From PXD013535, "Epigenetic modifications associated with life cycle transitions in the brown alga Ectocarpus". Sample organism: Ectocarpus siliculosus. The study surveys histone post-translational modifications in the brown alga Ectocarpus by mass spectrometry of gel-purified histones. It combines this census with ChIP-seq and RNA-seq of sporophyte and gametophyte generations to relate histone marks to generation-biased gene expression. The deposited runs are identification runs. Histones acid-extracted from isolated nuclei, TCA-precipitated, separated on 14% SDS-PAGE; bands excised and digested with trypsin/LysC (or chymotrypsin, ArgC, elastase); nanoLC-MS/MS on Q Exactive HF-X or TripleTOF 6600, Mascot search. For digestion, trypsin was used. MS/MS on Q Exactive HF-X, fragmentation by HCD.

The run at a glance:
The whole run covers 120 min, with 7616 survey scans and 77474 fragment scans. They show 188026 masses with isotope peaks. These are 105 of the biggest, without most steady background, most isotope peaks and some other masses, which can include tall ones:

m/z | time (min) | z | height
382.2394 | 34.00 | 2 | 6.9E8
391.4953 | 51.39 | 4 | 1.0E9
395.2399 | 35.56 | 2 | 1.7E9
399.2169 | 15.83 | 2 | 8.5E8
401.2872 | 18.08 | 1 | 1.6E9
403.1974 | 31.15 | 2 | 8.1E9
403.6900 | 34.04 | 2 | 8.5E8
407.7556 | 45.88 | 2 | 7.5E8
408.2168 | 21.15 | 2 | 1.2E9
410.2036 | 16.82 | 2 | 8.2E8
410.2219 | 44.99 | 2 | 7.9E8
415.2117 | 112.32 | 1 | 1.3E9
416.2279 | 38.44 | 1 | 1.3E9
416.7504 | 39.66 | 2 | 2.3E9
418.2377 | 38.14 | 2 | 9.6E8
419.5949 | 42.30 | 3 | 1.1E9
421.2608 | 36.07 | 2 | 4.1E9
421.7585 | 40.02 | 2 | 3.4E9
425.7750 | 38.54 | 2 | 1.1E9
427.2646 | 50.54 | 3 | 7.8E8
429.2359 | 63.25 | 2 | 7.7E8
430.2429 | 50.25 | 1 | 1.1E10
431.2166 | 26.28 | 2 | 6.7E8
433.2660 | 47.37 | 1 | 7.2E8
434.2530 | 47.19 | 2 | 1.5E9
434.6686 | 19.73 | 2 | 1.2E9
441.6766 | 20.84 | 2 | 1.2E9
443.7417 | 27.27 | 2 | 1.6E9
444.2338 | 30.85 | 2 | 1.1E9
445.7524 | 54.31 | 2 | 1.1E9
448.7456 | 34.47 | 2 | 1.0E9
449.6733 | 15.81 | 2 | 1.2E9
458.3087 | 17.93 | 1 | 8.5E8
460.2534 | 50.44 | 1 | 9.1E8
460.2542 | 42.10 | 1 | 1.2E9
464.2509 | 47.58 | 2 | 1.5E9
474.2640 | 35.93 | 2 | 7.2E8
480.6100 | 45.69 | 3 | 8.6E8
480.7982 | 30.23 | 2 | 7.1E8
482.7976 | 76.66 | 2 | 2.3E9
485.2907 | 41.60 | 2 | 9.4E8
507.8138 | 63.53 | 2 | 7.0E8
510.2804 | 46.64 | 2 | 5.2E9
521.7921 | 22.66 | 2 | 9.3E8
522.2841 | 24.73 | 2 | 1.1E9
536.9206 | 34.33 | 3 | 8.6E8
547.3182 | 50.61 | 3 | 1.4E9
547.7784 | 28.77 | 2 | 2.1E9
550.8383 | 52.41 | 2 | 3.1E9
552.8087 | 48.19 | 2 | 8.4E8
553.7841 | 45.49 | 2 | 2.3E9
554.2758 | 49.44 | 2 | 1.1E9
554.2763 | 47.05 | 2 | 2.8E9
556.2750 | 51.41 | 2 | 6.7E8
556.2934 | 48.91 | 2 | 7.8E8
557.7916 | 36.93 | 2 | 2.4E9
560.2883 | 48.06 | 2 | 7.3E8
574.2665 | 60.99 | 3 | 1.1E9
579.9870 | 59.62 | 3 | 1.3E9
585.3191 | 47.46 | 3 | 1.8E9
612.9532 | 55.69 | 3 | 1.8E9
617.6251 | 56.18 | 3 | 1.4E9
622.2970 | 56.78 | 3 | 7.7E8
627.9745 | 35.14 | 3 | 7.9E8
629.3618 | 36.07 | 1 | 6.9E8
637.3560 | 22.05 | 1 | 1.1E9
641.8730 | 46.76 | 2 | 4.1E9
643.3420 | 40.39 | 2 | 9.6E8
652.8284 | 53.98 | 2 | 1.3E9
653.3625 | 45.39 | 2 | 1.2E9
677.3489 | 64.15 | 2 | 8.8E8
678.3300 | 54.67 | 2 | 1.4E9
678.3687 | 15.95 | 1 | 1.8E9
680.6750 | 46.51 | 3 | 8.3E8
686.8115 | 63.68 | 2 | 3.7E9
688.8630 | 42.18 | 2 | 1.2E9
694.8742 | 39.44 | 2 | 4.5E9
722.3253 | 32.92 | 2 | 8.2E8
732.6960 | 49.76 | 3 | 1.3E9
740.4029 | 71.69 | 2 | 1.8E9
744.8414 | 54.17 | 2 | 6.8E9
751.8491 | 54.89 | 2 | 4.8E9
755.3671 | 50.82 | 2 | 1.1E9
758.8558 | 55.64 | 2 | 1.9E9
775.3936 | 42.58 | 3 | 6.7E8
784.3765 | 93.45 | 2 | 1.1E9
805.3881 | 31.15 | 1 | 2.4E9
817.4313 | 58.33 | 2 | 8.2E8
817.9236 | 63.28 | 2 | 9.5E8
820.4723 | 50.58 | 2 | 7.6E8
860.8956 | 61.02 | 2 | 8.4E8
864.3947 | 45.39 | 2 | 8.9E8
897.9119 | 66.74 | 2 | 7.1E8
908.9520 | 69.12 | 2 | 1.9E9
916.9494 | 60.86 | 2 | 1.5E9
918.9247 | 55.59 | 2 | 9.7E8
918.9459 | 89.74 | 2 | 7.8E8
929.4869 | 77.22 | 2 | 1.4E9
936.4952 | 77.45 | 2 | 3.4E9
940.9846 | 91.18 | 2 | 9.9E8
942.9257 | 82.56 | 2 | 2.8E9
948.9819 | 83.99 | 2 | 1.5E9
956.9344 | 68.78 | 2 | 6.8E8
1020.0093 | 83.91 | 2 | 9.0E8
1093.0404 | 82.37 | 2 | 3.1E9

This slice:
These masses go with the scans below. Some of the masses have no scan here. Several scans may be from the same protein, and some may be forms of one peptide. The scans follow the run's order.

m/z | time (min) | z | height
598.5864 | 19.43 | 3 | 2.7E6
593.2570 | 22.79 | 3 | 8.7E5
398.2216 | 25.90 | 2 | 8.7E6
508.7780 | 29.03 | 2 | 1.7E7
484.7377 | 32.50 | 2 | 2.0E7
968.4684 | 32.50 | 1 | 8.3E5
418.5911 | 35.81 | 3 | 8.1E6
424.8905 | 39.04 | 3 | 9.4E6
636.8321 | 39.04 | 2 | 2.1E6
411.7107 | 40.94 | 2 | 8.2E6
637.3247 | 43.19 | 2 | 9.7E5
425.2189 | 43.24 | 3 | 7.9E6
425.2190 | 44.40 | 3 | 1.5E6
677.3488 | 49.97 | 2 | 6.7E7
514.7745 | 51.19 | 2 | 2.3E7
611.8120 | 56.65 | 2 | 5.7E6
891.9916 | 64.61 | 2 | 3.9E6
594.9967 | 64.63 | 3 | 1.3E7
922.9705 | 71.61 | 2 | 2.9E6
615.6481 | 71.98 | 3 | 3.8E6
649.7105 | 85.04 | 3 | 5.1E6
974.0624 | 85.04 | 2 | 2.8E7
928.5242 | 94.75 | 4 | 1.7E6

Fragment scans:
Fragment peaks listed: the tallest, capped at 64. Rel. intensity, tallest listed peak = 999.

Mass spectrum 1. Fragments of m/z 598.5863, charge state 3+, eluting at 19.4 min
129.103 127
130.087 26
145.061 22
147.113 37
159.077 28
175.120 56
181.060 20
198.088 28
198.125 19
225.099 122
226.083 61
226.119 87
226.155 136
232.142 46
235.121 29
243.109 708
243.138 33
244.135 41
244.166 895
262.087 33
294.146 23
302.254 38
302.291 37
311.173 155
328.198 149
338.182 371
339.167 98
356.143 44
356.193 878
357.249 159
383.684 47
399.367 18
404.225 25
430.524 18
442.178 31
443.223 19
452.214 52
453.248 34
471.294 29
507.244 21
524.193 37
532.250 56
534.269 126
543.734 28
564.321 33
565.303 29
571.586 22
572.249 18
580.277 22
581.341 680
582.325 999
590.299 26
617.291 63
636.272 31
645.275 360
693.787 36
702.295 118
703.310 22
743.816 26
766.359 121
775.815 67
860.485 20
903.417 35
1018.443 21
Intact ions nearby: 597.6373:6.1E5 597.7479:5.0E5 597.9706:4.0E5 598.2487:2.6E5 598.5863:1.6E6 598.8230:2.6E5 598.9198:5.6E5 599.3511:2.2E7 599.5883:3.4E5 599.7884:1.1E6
Match: GSVM[+15.9949]NPC[+71.0371]DHPHGGGEGR
Conf.: 40%
From: Large ribosomal subunit protein uL2c (rpl2, D1J749), if the peptide is right
Matched peaks:
175.120 → y_1
232.142 → y_2
532.250 → y_6
766.359 → y_8
383.684 → y_8 2+
903.417 → y_9
452.214 → y_9 2+
1018.443 → y_10
645.275 → y_12 2+
702.295 → y_13 2+
775.815 → y_14 2+
145.061 → b_2
636.272 → y_12-H2O 2+
693.787 → y_13-NH3 2+
743.816 → y_14-CH4SO 2+
226.119 → b_3-H2O

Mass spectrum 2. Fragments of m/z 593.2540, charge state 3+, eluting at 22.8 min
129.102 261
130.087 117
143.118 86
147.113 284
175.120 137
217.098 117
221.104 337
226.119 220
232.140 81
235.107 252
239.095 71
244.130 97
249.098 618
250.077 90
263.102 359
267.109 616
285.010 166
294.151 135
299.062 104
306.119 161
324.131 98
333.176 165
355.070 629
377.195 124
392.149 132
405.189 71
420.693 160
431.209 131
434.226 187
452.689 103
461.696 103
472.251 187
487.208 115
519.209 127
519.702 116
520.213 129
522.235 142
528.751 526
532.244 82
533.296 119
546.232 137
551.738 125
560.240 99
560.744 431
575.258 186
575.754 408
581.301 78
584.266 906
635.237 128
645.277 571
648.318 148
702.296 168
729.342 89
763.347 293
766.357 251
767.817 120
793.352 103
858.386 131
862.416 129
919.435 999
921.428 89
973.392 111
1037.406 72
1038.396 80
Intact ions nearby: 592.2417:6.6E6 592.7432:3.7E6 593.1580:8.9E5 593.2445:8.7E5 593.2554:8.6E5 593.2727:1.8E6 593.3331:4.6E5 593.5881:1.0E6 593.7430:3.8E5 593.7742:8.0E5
Match: GSVMNPC[+71.0371]DHPHGGGEGR
Conf.: 35%
From: Large ribosomal subunit protein uL2c (rpl2, D1J749), if the peptide is right
Matched peaks:
175.120 → y_1
232.140 → y_2
532.244 → y_6
766.357 → y_8
645.277 → y_12 2+
702.296 → y_13 2+
767.817 → y_14 2+
244.130 → b_3
226.119 → b_3-H2O
546.232 → b_10-H2O 2+

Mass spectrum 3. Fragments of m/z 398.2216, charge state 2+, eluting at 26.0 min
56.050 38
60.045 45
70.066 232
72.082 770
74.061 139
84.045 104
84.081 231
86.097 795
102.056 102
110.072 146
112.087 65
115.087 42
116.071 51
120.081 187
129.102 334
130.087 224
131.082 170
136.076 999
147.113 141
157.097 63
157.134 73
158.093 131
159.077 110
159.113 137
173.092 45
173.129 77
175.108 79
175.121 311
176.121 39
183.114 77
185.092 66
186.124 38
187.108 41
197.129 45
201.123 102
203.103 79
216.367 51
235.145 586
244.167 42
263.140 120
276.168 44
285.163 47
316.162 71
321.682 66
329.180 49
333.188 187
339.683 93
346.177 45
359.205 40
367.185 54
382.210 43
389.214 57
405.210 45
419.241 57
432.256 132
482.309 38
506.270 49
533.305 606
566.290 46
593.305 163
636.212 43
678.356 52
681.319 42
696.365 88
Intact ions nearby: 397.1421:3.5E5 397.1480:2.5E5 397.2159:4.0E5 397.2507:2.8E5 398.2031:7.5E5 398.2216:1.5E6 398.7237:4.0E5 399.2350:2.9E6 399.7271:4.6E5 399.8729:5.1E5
Match: VYTVGTR
Conf.: 99%
From: Large ribosomal subunit protein uL2c (rpl2, D1J749)
Matched peaks:
175.121 → y_1
276.168 → y_2
333.188 → y_3
432.256 → y_4
533.305 → y_5
696.365 → y_6
263.140 → b_2
158.093 → y_1-NH3
316.162 → y_3-NH3
678.356 → y_6-H2O
339.683 → y_6-H2O 2+
346.177 → b_3-H2O
235.145 → a_2
389.214 → parent-H2O 2+
129.102 → internal VG-CO
131.082 → internal GT-CO
157.097 → internal VG
159.077 → internal GT
173.129 → internal TV-CO
183.114 → internal TV-H2O
201.123 → internal TV
72.082 → immonium V
74.061 → immonium T
112.087 → immonium R-NH3
136.076 → immonium Y

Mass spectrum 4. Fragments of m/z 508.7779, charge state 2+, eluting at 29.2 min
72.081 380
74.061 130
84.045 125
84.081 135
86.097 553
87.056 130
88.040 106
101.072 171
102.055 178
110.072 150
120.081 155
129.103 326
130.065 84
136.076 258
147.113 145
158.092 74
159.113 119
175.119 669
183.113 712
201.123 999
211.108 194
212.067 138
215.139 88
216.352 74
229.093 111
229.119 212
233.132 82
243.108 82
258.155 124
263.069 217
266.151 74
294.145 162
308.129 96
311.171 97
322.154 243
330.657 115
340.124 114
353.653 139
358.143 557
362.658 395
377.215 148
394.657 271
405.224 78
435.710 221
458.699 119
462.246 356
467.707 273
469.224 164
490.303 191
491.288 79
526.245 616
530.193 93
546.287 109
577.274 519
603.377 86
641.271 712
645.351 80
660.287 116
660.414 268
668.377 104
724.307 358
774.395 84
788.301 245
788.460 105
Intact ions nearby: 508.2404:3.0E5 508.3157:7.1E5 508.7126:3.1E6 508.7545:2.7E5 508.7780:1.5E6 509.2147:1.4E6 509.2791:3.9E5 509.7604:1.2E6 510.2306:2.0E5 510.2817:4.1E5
Match: NNQGLITTR
Conf.: 99%
From: Large ribosomal subunit protein uL2c (rpl2, D1J749)
Matched peaks:
175.119 → y_1
377.215 → y_3
490.303 → y_4
603.377 → y_5
660.414 → y_6
788.460 → y_7
229.093 → b_2
158.092 → y_1-NH3
258.155 → y_2-H2O
212.067 → b_2-NH3
340.124 → b_3-NH3
87.056 → a_1
74.061 → immonium T
84.045 → immonium Q-NH3
86.097 → immonium L/I
101.072 → immonium Q

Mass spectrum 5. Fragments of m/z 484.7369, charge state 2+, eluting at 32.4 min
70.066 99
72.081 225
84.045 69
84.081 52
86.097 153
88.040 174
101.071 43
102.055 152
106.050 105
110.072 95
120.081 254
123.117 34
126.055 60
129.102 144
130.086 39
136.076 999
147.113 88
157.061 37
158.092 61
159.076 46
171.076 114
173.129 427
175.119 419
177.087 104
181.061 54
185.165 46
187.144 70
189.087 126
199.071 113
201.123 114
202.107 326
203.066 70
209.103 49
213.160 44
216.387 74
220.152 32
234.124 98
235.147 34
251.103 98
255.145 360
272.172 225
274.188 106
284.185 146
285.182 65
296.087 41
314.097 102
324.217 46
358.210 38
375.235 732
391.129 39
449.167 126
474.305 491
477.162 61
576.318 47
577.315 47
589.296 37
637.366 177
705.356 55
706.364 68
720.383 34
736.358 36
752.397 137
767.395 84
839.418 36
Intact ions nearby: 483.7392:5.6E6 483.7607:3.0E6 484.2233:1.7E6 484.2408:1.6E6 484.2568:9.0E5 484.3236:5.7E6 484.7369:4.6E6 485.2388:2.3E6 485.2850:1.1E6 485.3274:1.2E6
Match: ESDYVTVR
Conf.: 99%
From: Large ribosomal subunit protein uL2c (rpl2, D1J749)
Matched peaks:
175.119 → y_1
274.188 → y_2
375.235 → y_3
474.305 → y_4
637.366 → y_5
752.397 → y_6
839.418 → y_7
158.092 → y_1-NH3
358.210 → y_3-NH3
199.071 → b_2-H2O
314.097 → b_3-H2O
477.162 → b_4-H2O
102.055 → a_1
189.087 → a_2
173.129 → internal VT-CO
201.123 → internal VT
203.066 → internal SD
72.081 → immonium V
84.045 → immonium E-H2O
88.040 → immonium D
136.076 → immonium Y

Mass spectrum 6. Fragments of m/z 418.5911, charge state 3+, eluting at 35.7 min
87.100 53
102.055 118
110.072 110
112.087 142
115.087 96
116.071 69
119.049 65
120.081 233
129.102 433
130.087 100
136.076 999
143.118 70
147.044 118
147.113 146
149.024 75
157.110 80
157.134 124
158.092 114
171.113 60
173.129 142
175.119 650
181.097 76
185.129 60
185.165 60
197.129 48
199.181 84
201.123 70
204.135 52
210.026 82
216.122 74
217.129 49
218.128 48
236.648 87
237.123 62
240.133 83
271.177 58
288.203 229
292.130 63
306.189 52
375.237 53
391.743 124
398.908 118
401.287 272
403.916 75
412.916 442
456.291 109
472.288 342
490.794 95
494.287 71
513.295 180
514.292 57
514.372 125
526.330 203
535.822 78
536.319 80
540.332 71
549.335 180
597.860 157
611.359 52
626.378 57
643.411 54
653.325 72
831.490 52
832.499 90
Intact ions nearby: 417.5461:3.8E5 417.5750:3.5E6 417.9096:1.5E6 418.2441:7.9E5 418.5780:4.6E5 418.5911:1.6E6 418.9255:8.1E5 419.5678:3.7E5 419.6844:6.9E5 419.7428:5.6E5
Match: RWLGIRPTVR
Conf.: 99%
From: Large ribosomal subunit protein uL2c (rpl2, D1J749)
Matched peaks:
175.119 → y_1
375.237 → y_3
472.288 → y_4
236.648 → y_4 2+
456.291 → y_8 2+
549.335 → y_9 2+
513.295 → b_4
626.378 → b_5
391.743 → b_6 2+
490.794 → b_8 2+
540.332 → b_9 2+
157.110 → y_1-H2O
158.092 → y_1-NH3
611.359 → y_5-NH3
306.189 → y_5-NH3 2+
412.916 → parent-NH3 3+
112.087 → immonium R-NH3
Apparently also in the isolation window: YQKSTELLIR, charge 3, m/z 417.57; its peaks: y_2 288.203, b_2 292.130, y_3 401.287, y_4 514.372, y_5 643.411, y_7 831.490

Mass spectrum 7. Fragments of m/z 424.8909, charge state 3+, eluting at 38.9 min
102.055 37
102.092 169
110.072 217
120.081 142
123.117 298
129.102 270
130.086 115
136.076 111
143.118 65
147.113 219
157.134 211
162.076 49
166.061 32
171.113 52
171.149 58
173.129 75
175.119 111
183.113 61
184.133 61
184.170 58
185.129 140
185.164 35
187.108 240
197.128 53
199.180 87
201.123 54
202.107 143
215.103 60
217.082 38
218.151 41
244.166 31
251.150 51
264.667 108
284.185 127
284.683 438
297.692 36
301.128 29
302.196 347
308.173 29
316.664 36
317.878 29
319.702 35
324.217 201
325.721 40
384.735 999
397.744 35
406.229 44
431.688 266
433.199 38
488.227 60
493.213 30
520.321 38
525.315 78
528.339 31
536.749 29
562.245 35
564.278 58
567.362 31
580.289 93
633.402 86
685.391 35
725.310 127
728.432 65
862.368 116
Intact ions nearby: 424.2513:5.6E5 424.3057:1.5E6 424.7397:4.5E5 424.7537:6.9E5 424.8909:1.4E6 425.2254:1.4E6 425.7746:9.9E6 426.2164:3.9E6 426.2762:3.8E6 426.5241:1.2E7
Match: IALIHYENGDK
Conf.: 99%
From: Large ribosomal subunit protein uL2c (rpl2, D1J749)
Matched peaks:
147.113 → y_1
433.199 → y_4
562.245 → y_5
725.310 → y_6
862.368 → y_7
431.688 → y_7 2+
488.227 → y_8 2+
580.289 → y_10 2+
185.129 → b_2
129.102 → y_1-H2O
130.086 → y_1-NH3
157.134 → a_2
102.055 → immonium E
110.072 → immonium H
136.076 → immonium Y

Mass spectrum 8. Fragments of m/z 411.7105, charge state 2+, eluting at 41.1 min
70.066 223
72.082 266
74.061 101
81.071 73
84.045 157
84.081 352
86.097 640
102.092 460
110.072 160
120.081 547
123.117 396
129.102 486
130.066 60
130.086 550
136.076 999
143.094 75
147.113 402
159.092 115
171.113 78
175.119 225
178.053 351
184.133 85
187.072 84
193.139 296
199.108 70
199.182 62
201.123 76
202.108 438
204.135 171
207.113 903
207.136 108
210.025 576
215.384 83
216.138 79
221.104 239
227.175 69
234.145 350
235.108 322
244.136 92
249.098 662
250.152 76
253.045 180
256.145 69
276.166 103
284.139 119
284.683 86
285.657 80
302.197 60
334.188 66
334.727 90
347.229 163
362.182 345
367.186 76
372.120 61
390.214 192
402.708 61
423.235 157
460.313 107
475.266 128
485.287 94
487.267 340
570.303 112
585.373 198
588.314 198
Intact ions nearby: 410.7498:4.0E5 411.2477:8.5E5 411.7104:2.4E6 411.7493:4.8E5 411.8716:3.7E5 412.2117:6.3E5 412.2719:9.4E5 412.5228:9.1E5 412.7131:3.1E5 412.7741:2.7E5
Match: AYTPWGK
Conf.: 99%
From: Large ribosomal subunit protein uL2c (rpl2, D1J749)
Matched peaks:
147.113 → y_1
204.135 → y_2
390.214 → y_3
487.267 → y_4
244.136 → y_4 2+
588.314 → y_5
235.108 → b_2
129.102 → y_1-H2O
130.086 → y_1-NH3
570.303 → y_5-H2O
285.657 → y_5-H2O 2+
367.186 → y_6-H2O 2+
207.113 → a_2
402.708 → parent-H2O 2+
70.066 → immonium P
74.061 → immonium T
84.081 → immonium K-NH3
136.076 → immonium Y
159.092 → immonium W

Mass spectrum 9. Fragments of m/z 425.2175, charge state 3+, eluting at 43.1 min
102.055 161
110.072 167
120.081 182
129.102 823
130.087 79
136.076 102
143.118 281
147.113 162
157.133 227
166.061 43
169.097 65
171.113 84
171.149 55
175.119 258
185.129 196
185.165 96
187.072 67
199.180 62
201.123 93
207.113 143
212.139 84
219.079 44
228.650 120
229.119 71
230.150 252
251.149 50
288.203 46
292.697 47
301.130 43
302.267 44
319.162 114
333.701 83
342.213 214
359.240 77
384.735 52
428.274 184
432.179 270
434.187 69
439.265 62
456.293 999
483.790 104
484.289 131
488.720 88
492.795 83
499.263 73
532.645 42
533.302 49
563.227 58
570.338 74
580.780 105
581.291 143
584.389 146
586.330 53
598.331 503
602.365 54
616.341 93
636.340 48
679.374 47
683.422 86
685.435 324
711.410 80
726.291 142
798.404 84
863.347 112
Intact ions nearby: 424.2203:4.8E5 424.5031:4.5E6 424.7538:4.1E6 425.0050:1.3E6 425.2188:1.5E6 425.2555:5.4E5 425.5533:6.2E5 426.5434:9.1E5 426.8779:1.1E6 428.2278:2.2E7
Compared with scan 7, this peptide measures about 0.98 Da heavier. The peaks in common include scan 7's b_2 and y_1. Shifted by that mass, divided by the ion's charge: scan 7's y_4 to 434.187, y_5 to 563.227, y_6 to 726.291, y_7 to 863.347, y_7 2+ to 432.179.
Match: IALIHYEN[+0.9840]GDK
Conf.: 99%
From: Large ribosomal subunit protein uL2c (rpl2, D1J749)
Matched peaks:
147.113 → y_1
319.162 → y_3
434.187 → y_4
563.227 → y_5
726.291 → y_6
863.347 → y_7
432.179 → y_7 2+
488.720 → y_8 2+
580.780 → y_10 2+
185.129 → b_2
711.410 → b_6
129.102 → y_1-H2O
130.087 → y_1-NH3
157.133 → a_2
683.422 → a_6
102.055 → immonium E
110.072 → immonium H
136.076 → immonium Y

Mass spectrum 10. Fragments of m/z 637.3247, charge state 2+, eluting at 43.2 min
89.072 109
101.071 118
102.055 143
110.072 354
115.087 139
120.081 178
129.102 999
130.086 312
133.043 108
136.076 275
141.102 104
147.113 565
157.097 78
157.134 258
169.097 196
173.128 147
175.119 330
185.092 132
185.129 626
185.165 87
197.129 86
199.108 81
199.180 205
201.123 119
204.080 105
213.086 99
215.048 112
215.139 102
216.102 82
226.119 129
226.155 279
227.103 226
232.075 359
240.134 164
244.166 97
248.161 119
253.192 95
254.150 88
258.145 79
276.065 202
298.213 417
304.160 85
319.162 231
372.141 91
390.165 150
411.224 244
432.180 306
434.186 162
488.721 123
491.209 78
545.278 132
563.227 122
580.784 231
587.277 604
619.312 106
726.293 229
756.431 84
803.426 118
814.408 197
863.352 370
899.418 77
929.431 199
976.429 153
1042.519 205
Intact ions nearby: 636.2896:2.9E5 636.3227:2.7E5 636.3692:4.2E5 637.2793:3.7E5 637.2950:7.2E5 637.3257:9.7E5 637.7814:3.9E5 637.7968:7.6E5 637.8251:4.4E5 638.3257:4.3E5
Same neutral mass as scan 9, at another charge and at about the same time. The peaks in common include scan 9's y_3, y_4, y_5, y_6, y_7, y_7 2+, y_8 2+ and y_10 2+.
Match: IALIHYEN[+0.9840]GDK
Conf.: 99%
From: Large ribosomal subunit protein uL2c (rpl2, D1J749)
Matched peaks:
147.113 → y_1
319.162 → y_3
434.186 → y_4
563.227 → y_5
726.293 → y_6
863.352 → y_7
432.180 → y_7 2+
976.429 → y_8
488.721 → y_8 2+
580.784 → y_10 2+
185.129 → b_2
298.213 → b_3
129.102 → y_1-H2O
130.086 → y_1-NH3
157.134 → a_2
102.055 → immonium E
110.072 → immonium H
136.076 → immonium Y

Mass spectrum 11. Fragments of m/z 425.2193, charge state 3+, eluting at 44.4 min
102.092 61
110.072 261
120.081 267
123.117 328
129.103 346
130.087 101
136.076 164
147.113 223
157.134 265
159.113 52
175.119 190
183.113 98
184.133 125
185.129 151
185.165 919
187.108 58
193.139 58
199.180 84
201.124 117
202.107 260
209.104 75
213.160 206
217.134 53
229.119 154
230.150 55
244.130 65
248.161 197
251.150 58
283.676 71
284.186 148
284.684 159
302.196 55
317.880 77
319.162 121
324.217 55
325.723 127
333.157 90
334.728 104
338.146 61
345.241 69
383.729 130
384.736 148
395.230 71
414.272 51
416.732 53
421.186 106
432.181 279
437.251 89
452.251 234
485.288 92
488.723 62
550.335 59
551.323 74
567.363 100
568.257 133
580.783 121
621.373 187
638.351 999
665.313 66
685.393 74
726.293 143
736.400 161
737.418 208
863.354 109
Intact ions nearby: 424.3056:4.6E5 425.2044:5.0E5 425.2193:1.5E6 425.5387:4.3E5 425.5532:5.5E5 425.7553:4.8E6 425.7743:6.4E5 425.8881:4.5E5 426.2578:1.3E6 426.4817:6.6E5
The same neutral mass as scan 10, at another charge. The peaks in common include that scan's b_2, y_1, y_3, y_6, y_7, y_7 2+, y_8 2+ and y_10 2+.
Match: IALIHYEN[+0.9840]GDK
Conf.: 95%
From: Large ribosomal subunit protein uL2c (rpl2, D1J749)
Matched peaks:
147.113 → y_1
319.162 → y_3
726.293 → y_6
863.354 → y_7
432.181 → y_7 2+
488.723 → y_8 2+
580.783 → y_10 2+
185.129 → b_2
129.103 → y_1-H2O
130.087 → y_1-NH3
244.130 → y_2-H2O
157.134 → a_2
110.072 → immonium H
136.076 → immonium Y

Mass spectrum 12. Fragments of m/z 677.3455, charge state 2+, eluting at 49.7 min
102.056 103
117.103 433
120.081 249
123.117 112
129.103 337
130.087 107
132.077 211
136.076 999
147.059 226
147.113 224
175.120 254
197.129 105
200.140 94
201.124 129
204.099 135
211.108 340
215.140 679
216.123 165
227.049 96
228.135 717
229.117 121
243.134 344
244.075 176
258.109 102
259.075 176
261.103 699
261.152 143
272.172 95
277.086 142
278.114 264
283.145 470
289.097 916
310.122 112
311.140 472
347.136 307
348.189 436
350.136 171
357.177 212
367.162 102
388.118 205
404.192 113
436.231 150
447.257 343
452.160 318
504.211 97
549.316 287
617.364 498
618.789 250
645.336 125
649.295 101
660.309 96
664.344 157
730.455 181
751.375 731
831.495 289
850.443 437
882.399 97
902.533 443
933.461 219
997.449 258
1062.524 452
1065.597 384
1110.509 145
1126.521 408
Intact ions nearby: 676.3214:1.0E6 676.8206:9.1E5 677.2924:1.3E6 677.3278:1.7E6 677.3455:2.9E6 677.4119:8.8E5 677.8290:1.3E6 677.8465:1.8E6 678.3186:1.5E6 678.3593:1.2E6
Match: NC[+71.0371]YATIGIVSNK
Conf.: 75%
From: Large ribosomal subunit protein uL2c (rpl2, D1J749), if the peptide is right
Matched peaks:
147.113 → y_1
348.189 → y_3
447.257 → y_4
617.364 → y_6
730.455 → y_7
831.495 → y_8
902.533 → y_9
1065.597 → y_10
289.097 → b_2
452.160 → b_3
129.103 → y_1-H2O
130.087 → y_1-NH3
261.103 → a_2
136.076 → immonium Y

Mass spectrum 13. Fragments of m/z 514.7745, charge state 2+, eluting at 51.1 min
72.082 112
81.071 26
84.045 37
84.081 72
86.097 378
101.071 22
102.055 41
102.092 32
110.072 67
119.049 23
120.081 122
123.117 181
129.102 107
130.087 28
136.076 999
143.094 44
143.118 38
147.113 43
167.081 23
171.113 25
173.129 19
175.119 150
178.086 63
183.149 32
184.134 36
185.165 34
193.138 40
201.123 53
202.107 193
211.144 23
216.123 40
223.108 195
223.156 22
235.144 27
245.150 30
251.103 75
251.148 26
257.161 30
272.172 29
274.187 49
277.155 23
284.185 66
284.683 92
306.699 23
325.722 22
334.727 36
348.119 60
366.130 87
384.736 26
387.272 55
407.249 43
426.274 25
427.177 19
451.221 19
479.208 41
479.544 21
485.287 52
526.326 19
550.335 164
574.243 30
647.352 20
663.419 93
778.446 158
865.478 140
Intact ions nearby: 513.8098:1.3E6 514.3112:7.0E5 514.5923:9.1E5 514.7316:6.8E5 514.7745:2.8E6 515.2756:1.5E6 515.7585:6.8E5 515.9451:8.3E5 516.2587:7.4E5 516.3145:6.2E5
Match: YSDIYIVR
Conf.: 99%
From: Large ribosomal subunit protein uL2c (rpl2, D1J749)
Matched peaks:
175.119 → y_1
274.187 → y_2
387.272 → y_3
550.335 → y_4
663.419 → y_5
778.446 → y_6
865.478 → y_7
251.103 → b_2
366.130 → b_3
257.161 → y_2-NH3
348.119 → b_3-H2O
223.108 → a_2
277.155 → internal IY
72.082 → immonium V
86.097 → immonium L/I
136.076 → immonium Y

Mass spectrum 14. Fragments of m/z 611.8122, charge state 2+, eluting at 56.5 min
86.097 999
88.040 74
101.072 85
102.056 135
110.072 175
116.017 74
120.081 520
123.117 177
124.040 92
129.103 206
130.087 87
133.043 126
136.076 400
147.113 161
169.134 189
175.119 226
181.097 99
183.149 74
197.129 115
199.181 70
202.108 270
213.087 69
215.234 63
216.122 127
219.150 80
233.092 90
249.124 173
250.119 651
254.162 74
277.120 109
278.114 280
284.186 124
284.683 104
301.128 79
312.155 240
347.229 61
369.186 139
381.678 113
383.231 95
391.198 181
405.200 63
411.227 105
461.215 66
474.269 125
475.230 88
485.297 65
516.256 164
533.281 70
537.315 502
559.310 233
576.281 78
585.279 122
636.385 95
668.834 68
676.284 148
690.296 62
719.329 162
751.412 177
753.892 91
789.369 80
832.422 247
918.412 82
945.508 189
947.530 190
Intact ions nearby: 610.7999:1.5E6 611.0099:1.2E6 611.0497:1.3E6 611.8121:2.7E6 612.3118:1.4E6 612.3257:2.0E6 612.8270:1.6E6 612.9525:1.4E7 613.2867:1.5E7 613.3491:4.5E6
Match: NYIIC[+57.0215]PDSLK
Conf.: 99%
From: Large ribosomal subunit protein uL2c (rpl2, D1J749)
Matched peaks:
147.113 → y_1
347.229 → y_3
559.310 → y_5
832.422 → y_7
945.508 → y_8
278.114 → b_2
391.198 → b_3
129.103 → y_1-H2O
130.087 → y_1-NH3
250.119 → a_2
86.097 → immonium L/I
88.040 → immonium D
133.043 → immonium C(cam)
136.076 → immonium Y
Apparently also in the isolation window: FEPVDVPAPPR, charge 2, m/z 612.33; its peaks: y_1 175.119, b_2 277.120, y_5 537.315, y_6 636.385, y_7 751.412, y_9 947.530

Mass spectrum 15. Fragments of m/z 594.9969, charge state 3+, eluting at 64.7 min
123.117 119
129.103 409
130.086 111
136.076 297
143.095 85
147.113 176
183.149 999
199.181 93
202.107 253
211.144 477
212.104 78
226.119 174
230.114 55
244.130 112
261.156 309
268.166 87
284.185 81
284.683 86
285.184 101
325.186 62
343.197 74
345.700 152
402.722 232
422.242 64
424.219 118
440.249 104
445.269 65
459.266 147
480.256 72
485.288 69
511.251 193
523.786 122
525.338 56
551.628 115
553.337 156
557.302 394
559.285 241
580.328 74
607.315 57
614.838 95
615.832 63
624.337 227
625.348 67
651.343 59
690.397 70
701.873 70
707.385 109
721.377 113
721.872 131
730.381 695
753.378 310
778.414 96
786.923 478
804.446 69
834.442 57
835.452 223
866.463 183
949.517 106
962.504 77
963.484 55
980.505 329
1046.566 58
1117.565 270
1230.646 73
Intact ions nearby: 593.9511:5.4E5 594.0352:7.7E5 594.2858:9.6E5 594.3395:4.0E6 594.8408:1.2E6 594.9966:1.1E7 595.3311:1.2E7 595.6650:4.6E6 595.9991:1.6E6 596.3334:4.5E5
Match: IPLGTAIHNIELSYNK
Conf.: 99%
From: Large ribosomal subunit protein uL2c (rpl2, D1J749)
Matched peaks:
147.113 → y_1
261.156 → y_2
424.219 → y_3
511.251 → y_4
624.337 → y_5
753.378 → y_6
866.463 → y_7
980.505 → y_8
1117.565 → y_9
559.285 → y_9 2+
1230.646 → y_10
615.832 → y_10 2+
651.343 → y_11 2+
701.873 → y_12 2+
730.381 → y_13 2+
786.923 → y_14 2+
835.452 → y_15 2+
557.302 → y_15 3+
211.144 → b_2
553.337 → b_6
459.266 → b_9 2+
580.328 → b_11 2+
129.103 → y_1-H2O
130.086 → y_1-NH3
244.130 → y_2-NH3
607.315 → y_5-NH3
962.504 → y_8-H2O
963.484 → y_8-NH3
721.377 → y_13-H2O 2+
721.872 → y_13-NH3 2+
778.414 → y_14-NH3 2+
183.149 → a_2
525.338 → a_6
212.104 → internal GTA-H2O
230.114 → internal GTA
268.166 → internal PLG
343.197 → internal LGTA
440.249 → internal PLGTA
136.076 → immonium Y

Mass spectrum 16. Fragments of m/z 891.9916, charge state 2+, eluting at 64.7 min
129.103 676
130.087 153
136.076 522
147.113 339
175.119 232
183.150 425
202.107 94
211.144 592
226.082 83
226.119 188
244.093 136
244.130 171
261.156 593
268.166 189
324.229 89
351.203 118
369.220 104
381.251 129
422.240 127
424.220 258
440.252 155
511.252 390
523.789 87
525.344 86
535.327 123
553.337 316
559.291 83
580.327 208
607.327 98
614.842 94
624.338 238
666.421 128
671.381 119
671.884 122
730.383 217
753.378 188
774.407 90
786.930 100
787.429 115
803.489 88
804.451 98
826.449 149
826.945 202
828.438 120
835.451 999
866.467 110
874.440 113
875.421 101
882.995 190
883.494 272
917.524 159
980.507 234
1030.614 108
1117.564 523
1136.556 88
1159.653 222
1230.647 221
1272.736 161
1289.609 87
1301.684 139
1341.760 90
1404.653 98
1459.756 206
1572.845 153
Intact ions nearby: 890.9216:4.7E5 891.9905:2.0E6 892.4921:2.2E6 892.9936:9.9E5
Same neutral mass as scan 15, in a different charge state and at about the same time. Shared peaks include scan 15's y_7, y_8, y_9, y_9 2+, y_10, y_13 2+, y_14 2+ and y_15 2+.
Match: IPLGTAIHNIELSYNK
Conf.: 99%
From: Large ribosomal subunit protein uL2c (rpl2, D1J749)
Matched peaks:
147.113 → y_1
261.156 → y_2
424.220 → y_3
511.252 → y_4
624.338 → y_5
753.378 → y_6
866.467 → y_7
980.507 → y_8
1117.564 → y_9
559.291 → y_9 2+
1230.647 → y_10
1301.684 → y_11
1459.756 → y_13
730.383 → y_13 2+
1572.845 → y_14
786.930 → y_14 2+
835.451 → y_15 2+
211.144 → b_2
324.229 → b_3
381.251 → b_4
553.337 → b_6
666.421 → b_7
803.489 → b_8
917.524 → b_9
1030.614 → b_10
1159.653 → b_11
580.327 → b_11 2+
1272.736 → b_12
129.103 → y_1-H2O
130.087 → y_1-NH3
244.130 → y_2-NH3
826.449 → y_15-H2O 2+
826.945 → y_15-NH3 2+
535.327 → b_6-H2O
1341.760 → b_13-H2O
671.381 → b_13-H2O 2+
183.150 → a_2
525.344 → a_6
882.995 → parent-H2O 2+
268.166 → internal PLG
440.252 → internal PLGTA
136.076 → immonium Y
671.884 → b_13-H2O 2+ isotope
787.429 → y_14 2+ isotope
883.494 → parent-H2O 2+ isotope

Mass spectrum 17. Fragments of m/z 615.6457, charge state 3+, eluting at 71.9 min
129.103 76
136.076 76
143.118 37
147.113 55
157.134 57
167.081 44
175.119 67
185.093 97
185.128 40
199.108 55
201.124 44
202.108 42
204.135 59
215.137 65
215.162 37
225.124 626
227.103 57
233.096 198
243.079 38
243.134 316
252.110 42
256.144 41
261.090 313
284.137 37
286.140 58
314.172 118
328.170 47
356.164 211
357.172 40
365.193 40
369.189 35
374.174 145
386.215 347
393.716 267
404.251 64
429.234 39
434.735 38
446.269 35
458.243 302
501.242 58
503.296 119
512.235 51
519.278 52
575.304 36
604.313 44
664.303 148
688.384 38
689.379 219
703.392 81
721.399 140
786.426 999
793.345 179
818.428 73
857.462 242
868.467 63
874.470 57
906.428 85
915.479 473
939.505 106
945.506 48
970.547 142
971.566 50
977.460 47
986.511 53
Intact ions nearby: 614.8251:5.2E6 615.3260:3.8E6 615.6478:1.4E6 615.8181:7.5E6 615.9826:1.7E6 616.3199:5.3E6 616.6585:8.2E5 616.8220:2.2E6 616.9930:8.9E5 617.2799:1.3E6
Match: HNIIGSVFAIEYDPNR
Conf.: 99%
From: Large ribosomal subunit protein uL2c (rpl2, D1J749)
Matched peaks:
175.119 → y_1
386.215 → y_3
501.242 → y_4
664.303 → y_5
793.345 → y_6
906.428 → y_7
977.460 → y_8
252.110 → b_2
365.193 → b_3
721.399 → b_7
868.467 → b_8
434.735 → b_8 2+
939.505 → b_9
369.189 → y_3-NH3
604.313 → b_6-H2O
703.392 → b_7-H2O
314.172 → internal AIE
136.076 → immonium Y
Apparently also in the isolation window: EMLAPWGLASR, charge 2, m/z 615.82; its peaks: b_2 261.090, b_3 374.174, y_4 446.269, y_5 503.296, y_7 786.426, y_8 857.462, y_9 970.547

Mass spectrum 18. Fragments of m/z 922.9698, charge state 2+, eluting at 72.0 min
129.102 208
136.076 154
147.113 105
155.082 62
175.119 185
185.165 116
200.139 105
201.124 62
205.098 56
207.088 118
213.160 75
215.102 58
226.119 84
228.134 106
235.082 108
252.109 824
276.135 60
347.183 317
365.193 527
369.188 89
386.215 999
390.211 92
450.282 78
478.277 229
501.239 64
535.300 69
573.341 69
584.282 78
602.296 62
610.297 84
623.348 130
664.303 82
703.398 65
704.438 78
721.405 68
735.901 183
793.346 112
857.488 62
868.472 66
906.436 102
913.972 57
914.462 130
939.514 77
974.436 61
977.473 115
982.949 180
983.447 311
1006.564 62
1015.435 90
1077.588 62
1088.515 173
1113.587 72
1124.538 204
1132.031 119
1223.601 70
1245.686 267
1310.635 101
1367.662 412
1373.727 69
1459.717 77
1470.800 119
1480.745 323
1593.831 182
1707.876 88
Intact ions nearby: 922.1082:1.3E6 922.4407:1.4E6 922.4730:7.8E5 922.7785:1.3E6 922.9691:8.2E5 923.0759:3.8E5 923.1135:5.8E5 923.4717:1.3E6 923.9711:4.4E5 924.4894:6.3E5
The same neutral mass as scan 17, at another charge and at about the same time. The peaks in common include that scan's b_9, y_1, y_3, y_4, y_5, y_6, y_7 and y_8.
Match: HNIIGSVFAIEYDPNR
Conf.: 99%
From: Large ribosomal subunit protein uL2c (rpl2, D1J749)
Matched peaks:
175.119 → y_1
386.215 → y_3
501.239 → y_4
664.303 → y_5
793.346 → y_6
906.436 → y_7
977.473 → y_8
1124.538 → y_9
1223.601 → y_10
1310.635 → y_11
1367.662 → y_12
1480.745 → y_13
1593.831 → y_14
1707.876 → y_15
252.109 → b_2
365.193 → b_3
478.277 → b_4
535.300 → b_5
721.405 → b_7
868.472 → b_8
939.514 → b_9
1459.717 → b_13
369.188 → y_3-NH3
235.082 → b_2-NH3
347.183 → b_3-H2O
703.398 → b_7-H2O
450.282 → a_4
913.972 → parent-H2O 2+
914.462 → parent-NH3 2+
200.139 → internal NI-CO
228.134 → internal NI
136.076 → immonium Y

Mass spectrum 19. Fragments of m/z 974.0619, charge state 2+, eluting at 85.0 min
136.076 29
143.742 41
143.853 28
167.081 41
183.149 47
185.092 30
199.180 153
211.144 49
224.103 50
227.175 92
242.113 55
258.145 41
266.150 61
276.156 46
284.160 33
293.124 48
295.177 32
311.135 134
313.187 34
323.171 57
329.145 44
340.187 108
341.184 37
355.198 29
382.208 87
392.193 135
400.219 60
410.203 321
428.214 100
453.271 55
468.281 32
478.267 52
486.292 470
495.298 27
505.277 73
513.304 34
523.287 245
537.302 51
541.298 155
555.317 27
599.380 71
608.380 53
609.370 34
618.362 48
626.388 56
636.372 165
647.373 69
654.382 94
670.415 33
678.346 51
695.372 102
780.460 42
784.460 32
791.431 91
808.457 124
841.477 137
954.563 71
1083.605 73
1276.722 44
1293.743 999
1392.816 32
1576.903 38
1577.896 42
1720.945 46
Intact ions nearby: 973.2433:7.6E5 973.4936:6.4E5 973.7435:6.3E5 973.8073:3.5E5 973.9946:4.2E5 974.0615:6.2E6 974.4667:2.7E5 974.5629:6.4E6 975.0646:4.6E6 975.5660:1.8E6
Match: IISGPSVPIEIGNALPLEK
Conf.: 99%
From: Large ribosomal subunit protein uL2c (rpl2, D1J749)
Matched peaks:
276.156 → y_2
486.292 → y_4
599.380 → y_5
670.415 → y_6
784.460 → y_7
841.477 → y_8
954.563 → y_9
1083.605 → y_10
1293.743 → y_12
647.373 → y_12 2+
1392.816 → y_13
1576.903 → y_15
1720.945 → y_17
227.175 → b_2
468.281 → b_5
555.317 → b_6
654.382 → b_7
258.145 → y_2-H2O
1276.722 → y_12-NH3
808.457 → y_16-H2O 2+
537.302 → b_6-H2O
636.372 → b_7-H2O
199.180 → a_2
626.388 → a_7
167.081 → internal PS-H2O
183.149 → internal PI-CO
185.092 → internal PS
211.144 → internal PI
224.103 → internal SGP-H2O
242.113 → internal SGP
266.150 → internal PSV-H2O
284.160 → internal PSV
329.145 → internal SGPS
340.187 → internal PIE
341.184 → internal GPSV
355.198 → internal ISGP
453.271 → internal PIEI
1577.896 → y_15 isotope

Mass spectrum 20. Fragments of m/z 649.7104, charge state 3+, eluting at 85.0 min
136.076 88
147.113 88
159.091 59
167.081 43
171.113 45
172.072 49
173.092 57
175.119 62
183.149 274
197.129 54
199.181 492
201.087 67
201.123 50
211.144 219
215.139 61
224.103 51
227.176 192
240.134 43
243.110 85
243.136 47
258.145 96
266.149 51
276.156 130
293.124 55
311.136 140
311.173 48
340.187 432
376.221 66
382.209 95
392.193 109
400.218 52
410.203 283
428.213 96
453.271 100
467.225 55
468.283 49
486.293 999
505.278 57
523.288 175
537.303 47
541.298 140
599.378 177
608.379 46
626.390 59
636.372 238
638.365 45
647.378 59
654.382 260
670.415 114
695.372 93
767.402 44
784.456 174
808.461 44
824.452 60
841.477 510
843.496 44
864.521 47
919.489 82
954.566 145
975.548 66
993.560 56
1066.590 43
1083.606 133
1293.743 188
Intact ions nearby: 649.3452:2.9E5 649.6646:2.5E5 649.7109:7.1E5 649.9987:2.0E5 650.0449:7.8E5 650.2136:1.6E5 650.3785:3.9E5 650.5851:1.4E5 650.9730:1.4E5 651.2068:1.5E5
The same neutral mass as scan 19, at another charge and at about the same time. Recurring here: scan 19's y_5, y_6, y_7, y_8, y_9, y_10, y_12 and y_12 2+.
Match: IISGPSVPIEIGNALPLEK
Conf.: 99%
From: Large ribosomal subunit protein uL2c (rpl2, D1J749)
Matched peaks:
147.113 → y_1
276.156 → y_2
486.293 → y_4
599.378 → y_5
670.415 → y_6
784.456 → y_7
841.477 → y_8
954.566 → y_9
1083.606 → y_10
1293.743 → y_12
647.378 → y_12 2+
227.176 → b_2
468.283 → b_5
654.382 → b_7
864.521 → b_9
993.560 → b_10
258.145 → y_2-H2O
824.452 → y_8-NH3
638.365 → y_12-H2O 2+
808.461 → y_16-H2O 2+
537.303 → b_6-H2O
636.372 → b_7-H2O
975.548 → b_10-H2O
199.181 → a_2
626.390 → a_7
171.113 → internal IG
172.072 → internal GN
183.149 → internal PI-CO
197.129 → internal VP
201.123 → internal IS
211.144 → internal PI
215.139 → internal IE-CO
243.110 → internal GNA
243.136 → internal IE
340.187 → internal PIE
453.271 → internal PIEI

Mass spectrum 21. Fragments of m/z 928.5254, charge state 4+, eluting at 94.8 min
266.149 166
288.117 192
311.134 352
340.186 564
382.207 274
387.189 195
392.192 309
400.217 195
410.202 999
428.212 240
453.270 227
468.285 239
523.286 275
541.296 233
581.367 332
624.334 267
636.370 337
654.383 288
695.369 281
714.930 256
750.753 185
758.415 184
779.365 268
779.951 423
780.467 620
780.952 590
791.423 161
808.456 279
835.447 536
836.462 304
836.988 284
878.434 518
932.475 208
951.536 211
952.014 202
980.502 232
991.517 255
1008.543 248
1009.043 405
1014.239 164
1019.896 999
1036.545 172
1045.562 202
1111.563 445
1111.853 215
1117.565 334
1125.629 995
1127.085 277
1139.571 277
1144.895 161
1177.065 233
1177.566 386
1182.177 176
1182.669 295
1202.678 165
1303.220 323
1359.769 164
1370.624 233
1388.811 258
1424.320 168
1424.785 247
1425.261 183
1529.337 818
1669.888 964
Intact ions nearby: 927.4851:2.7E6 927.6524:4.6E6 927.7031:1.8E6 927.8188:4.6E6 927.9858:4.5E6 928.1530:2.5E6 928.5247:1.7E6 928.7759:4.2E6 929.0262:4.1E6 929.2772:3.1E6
Against scan 20, this peptide measures about 1763.96 Da heavier. Shared peaks include scan 20's b_5 and b_7. Moved by the same mass, divided by the ion's charge: that scan's y_12 2+ to 1529.337 (y_28 2+ here).
Match: IISGPSVPIEIGNALPLEKIPLGTAIHNIELSYNK
Conf.: 90%
From: Large ribosomal subunit protein uL2c (rpl2, D1J749)
Matched peaks:
624.334 → y_5
980.502 → y_8
1117.565 → y_9
1669.888 → y_15
835.447 → y_15 2+
1125.629 → y_20 2+
750.753 → y_20 3+
1182.177 → y_21 2+
1303.220 → y_24 2+
1359.769 → y_25 2+
1529.337 → y_28 2+
1019.896 → y_28 3+
468.285 → b_5
654.383 → b_7
636.370 → b_7-H2O
340.186 → internal PIE
453.270 → internal PIEI
581.367 → internal PLEKI
1182.669 → y_21 2+ isotope

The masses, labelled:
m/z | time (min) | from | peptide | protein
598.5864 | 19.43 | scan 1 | GSVM[+15.9949]NPC[+71.0371]DHPHGGGEGR (only a guess) | rpl2, if the peptide is right
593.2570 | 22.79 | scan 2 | GSVMNPC[+71.0371]DHPHGGGEGR (only a guess) | rpl2, if the peptide is right
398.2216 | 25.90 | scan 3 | VYTVGTR | rpl2
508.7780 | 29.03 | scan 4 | NNQGLITTR | rpl2
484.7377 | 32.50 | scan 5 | ESDYVTVR | rpl2
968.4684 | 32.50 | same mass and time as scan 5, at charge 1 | ESDYVTVR | rpl2
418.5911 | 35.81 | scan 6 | RWLGIRPTVR | rpl2
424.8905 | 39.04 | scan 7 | IALIHYENGDK | rpl2
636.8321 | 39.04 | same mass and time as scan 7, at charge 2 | IALIHYENGDK | rpl2
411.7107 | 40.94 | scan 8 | AYTPWGK | rpl2
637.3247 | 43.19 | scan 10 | IALIHYEN[+0.9840]GDK | rpl2
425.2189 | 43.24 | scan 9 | IALIHYEN[+0.9840]GDK | rpl2
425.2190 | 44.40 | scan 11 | IALIHYEN[+0.9840]GDK | rpl2
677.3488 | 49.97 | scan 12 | NC[+71.0371]YATIGIVSNK (uncertain) | rpl2, if the peptide is right
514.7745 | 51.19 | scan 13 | YSDIYIVR | rpl2
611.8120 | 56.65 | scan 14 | NYIIC[+57.0215]PDSLK | rpl2
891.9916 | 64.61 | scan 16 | IPLGTAIHNIELSYNK | rpl2
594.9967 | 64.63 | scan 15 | IPLGTAIHNIELSYNK | rpl2
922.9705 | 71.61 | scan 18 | HNIIGSVFAIEYDPNR | rpl2
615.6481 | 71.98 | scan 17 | HNIIGSVFAIEYDPNR | rpl2
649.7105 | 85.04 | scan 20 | IISGPSVPIEIGNALPLEK | rpl2
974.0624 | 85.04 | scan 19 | IISGPSVPIEIGNALPLEK | rpl2
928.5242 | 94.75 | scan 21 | IISGPSVPIEIGNALPLEKIPLGTAIHNIELSYNK | rpl2

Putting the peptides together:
- Scans 3, 4, 5, 6, 7, 8, 9, 10, 11, 13, 14, 15, 16, 17, 18, 19, 20 and 21: 12 peptides of Large ribosomal subunit protein uL2c (rpl2, D1J749). These scans cover residues 8-14, 44-52, 72-87, 91-111, 116-150, 168-175, 212-221, 246-252 and 265-272 of its 275 residues. Scans 1, 2 and 12 may belong here too.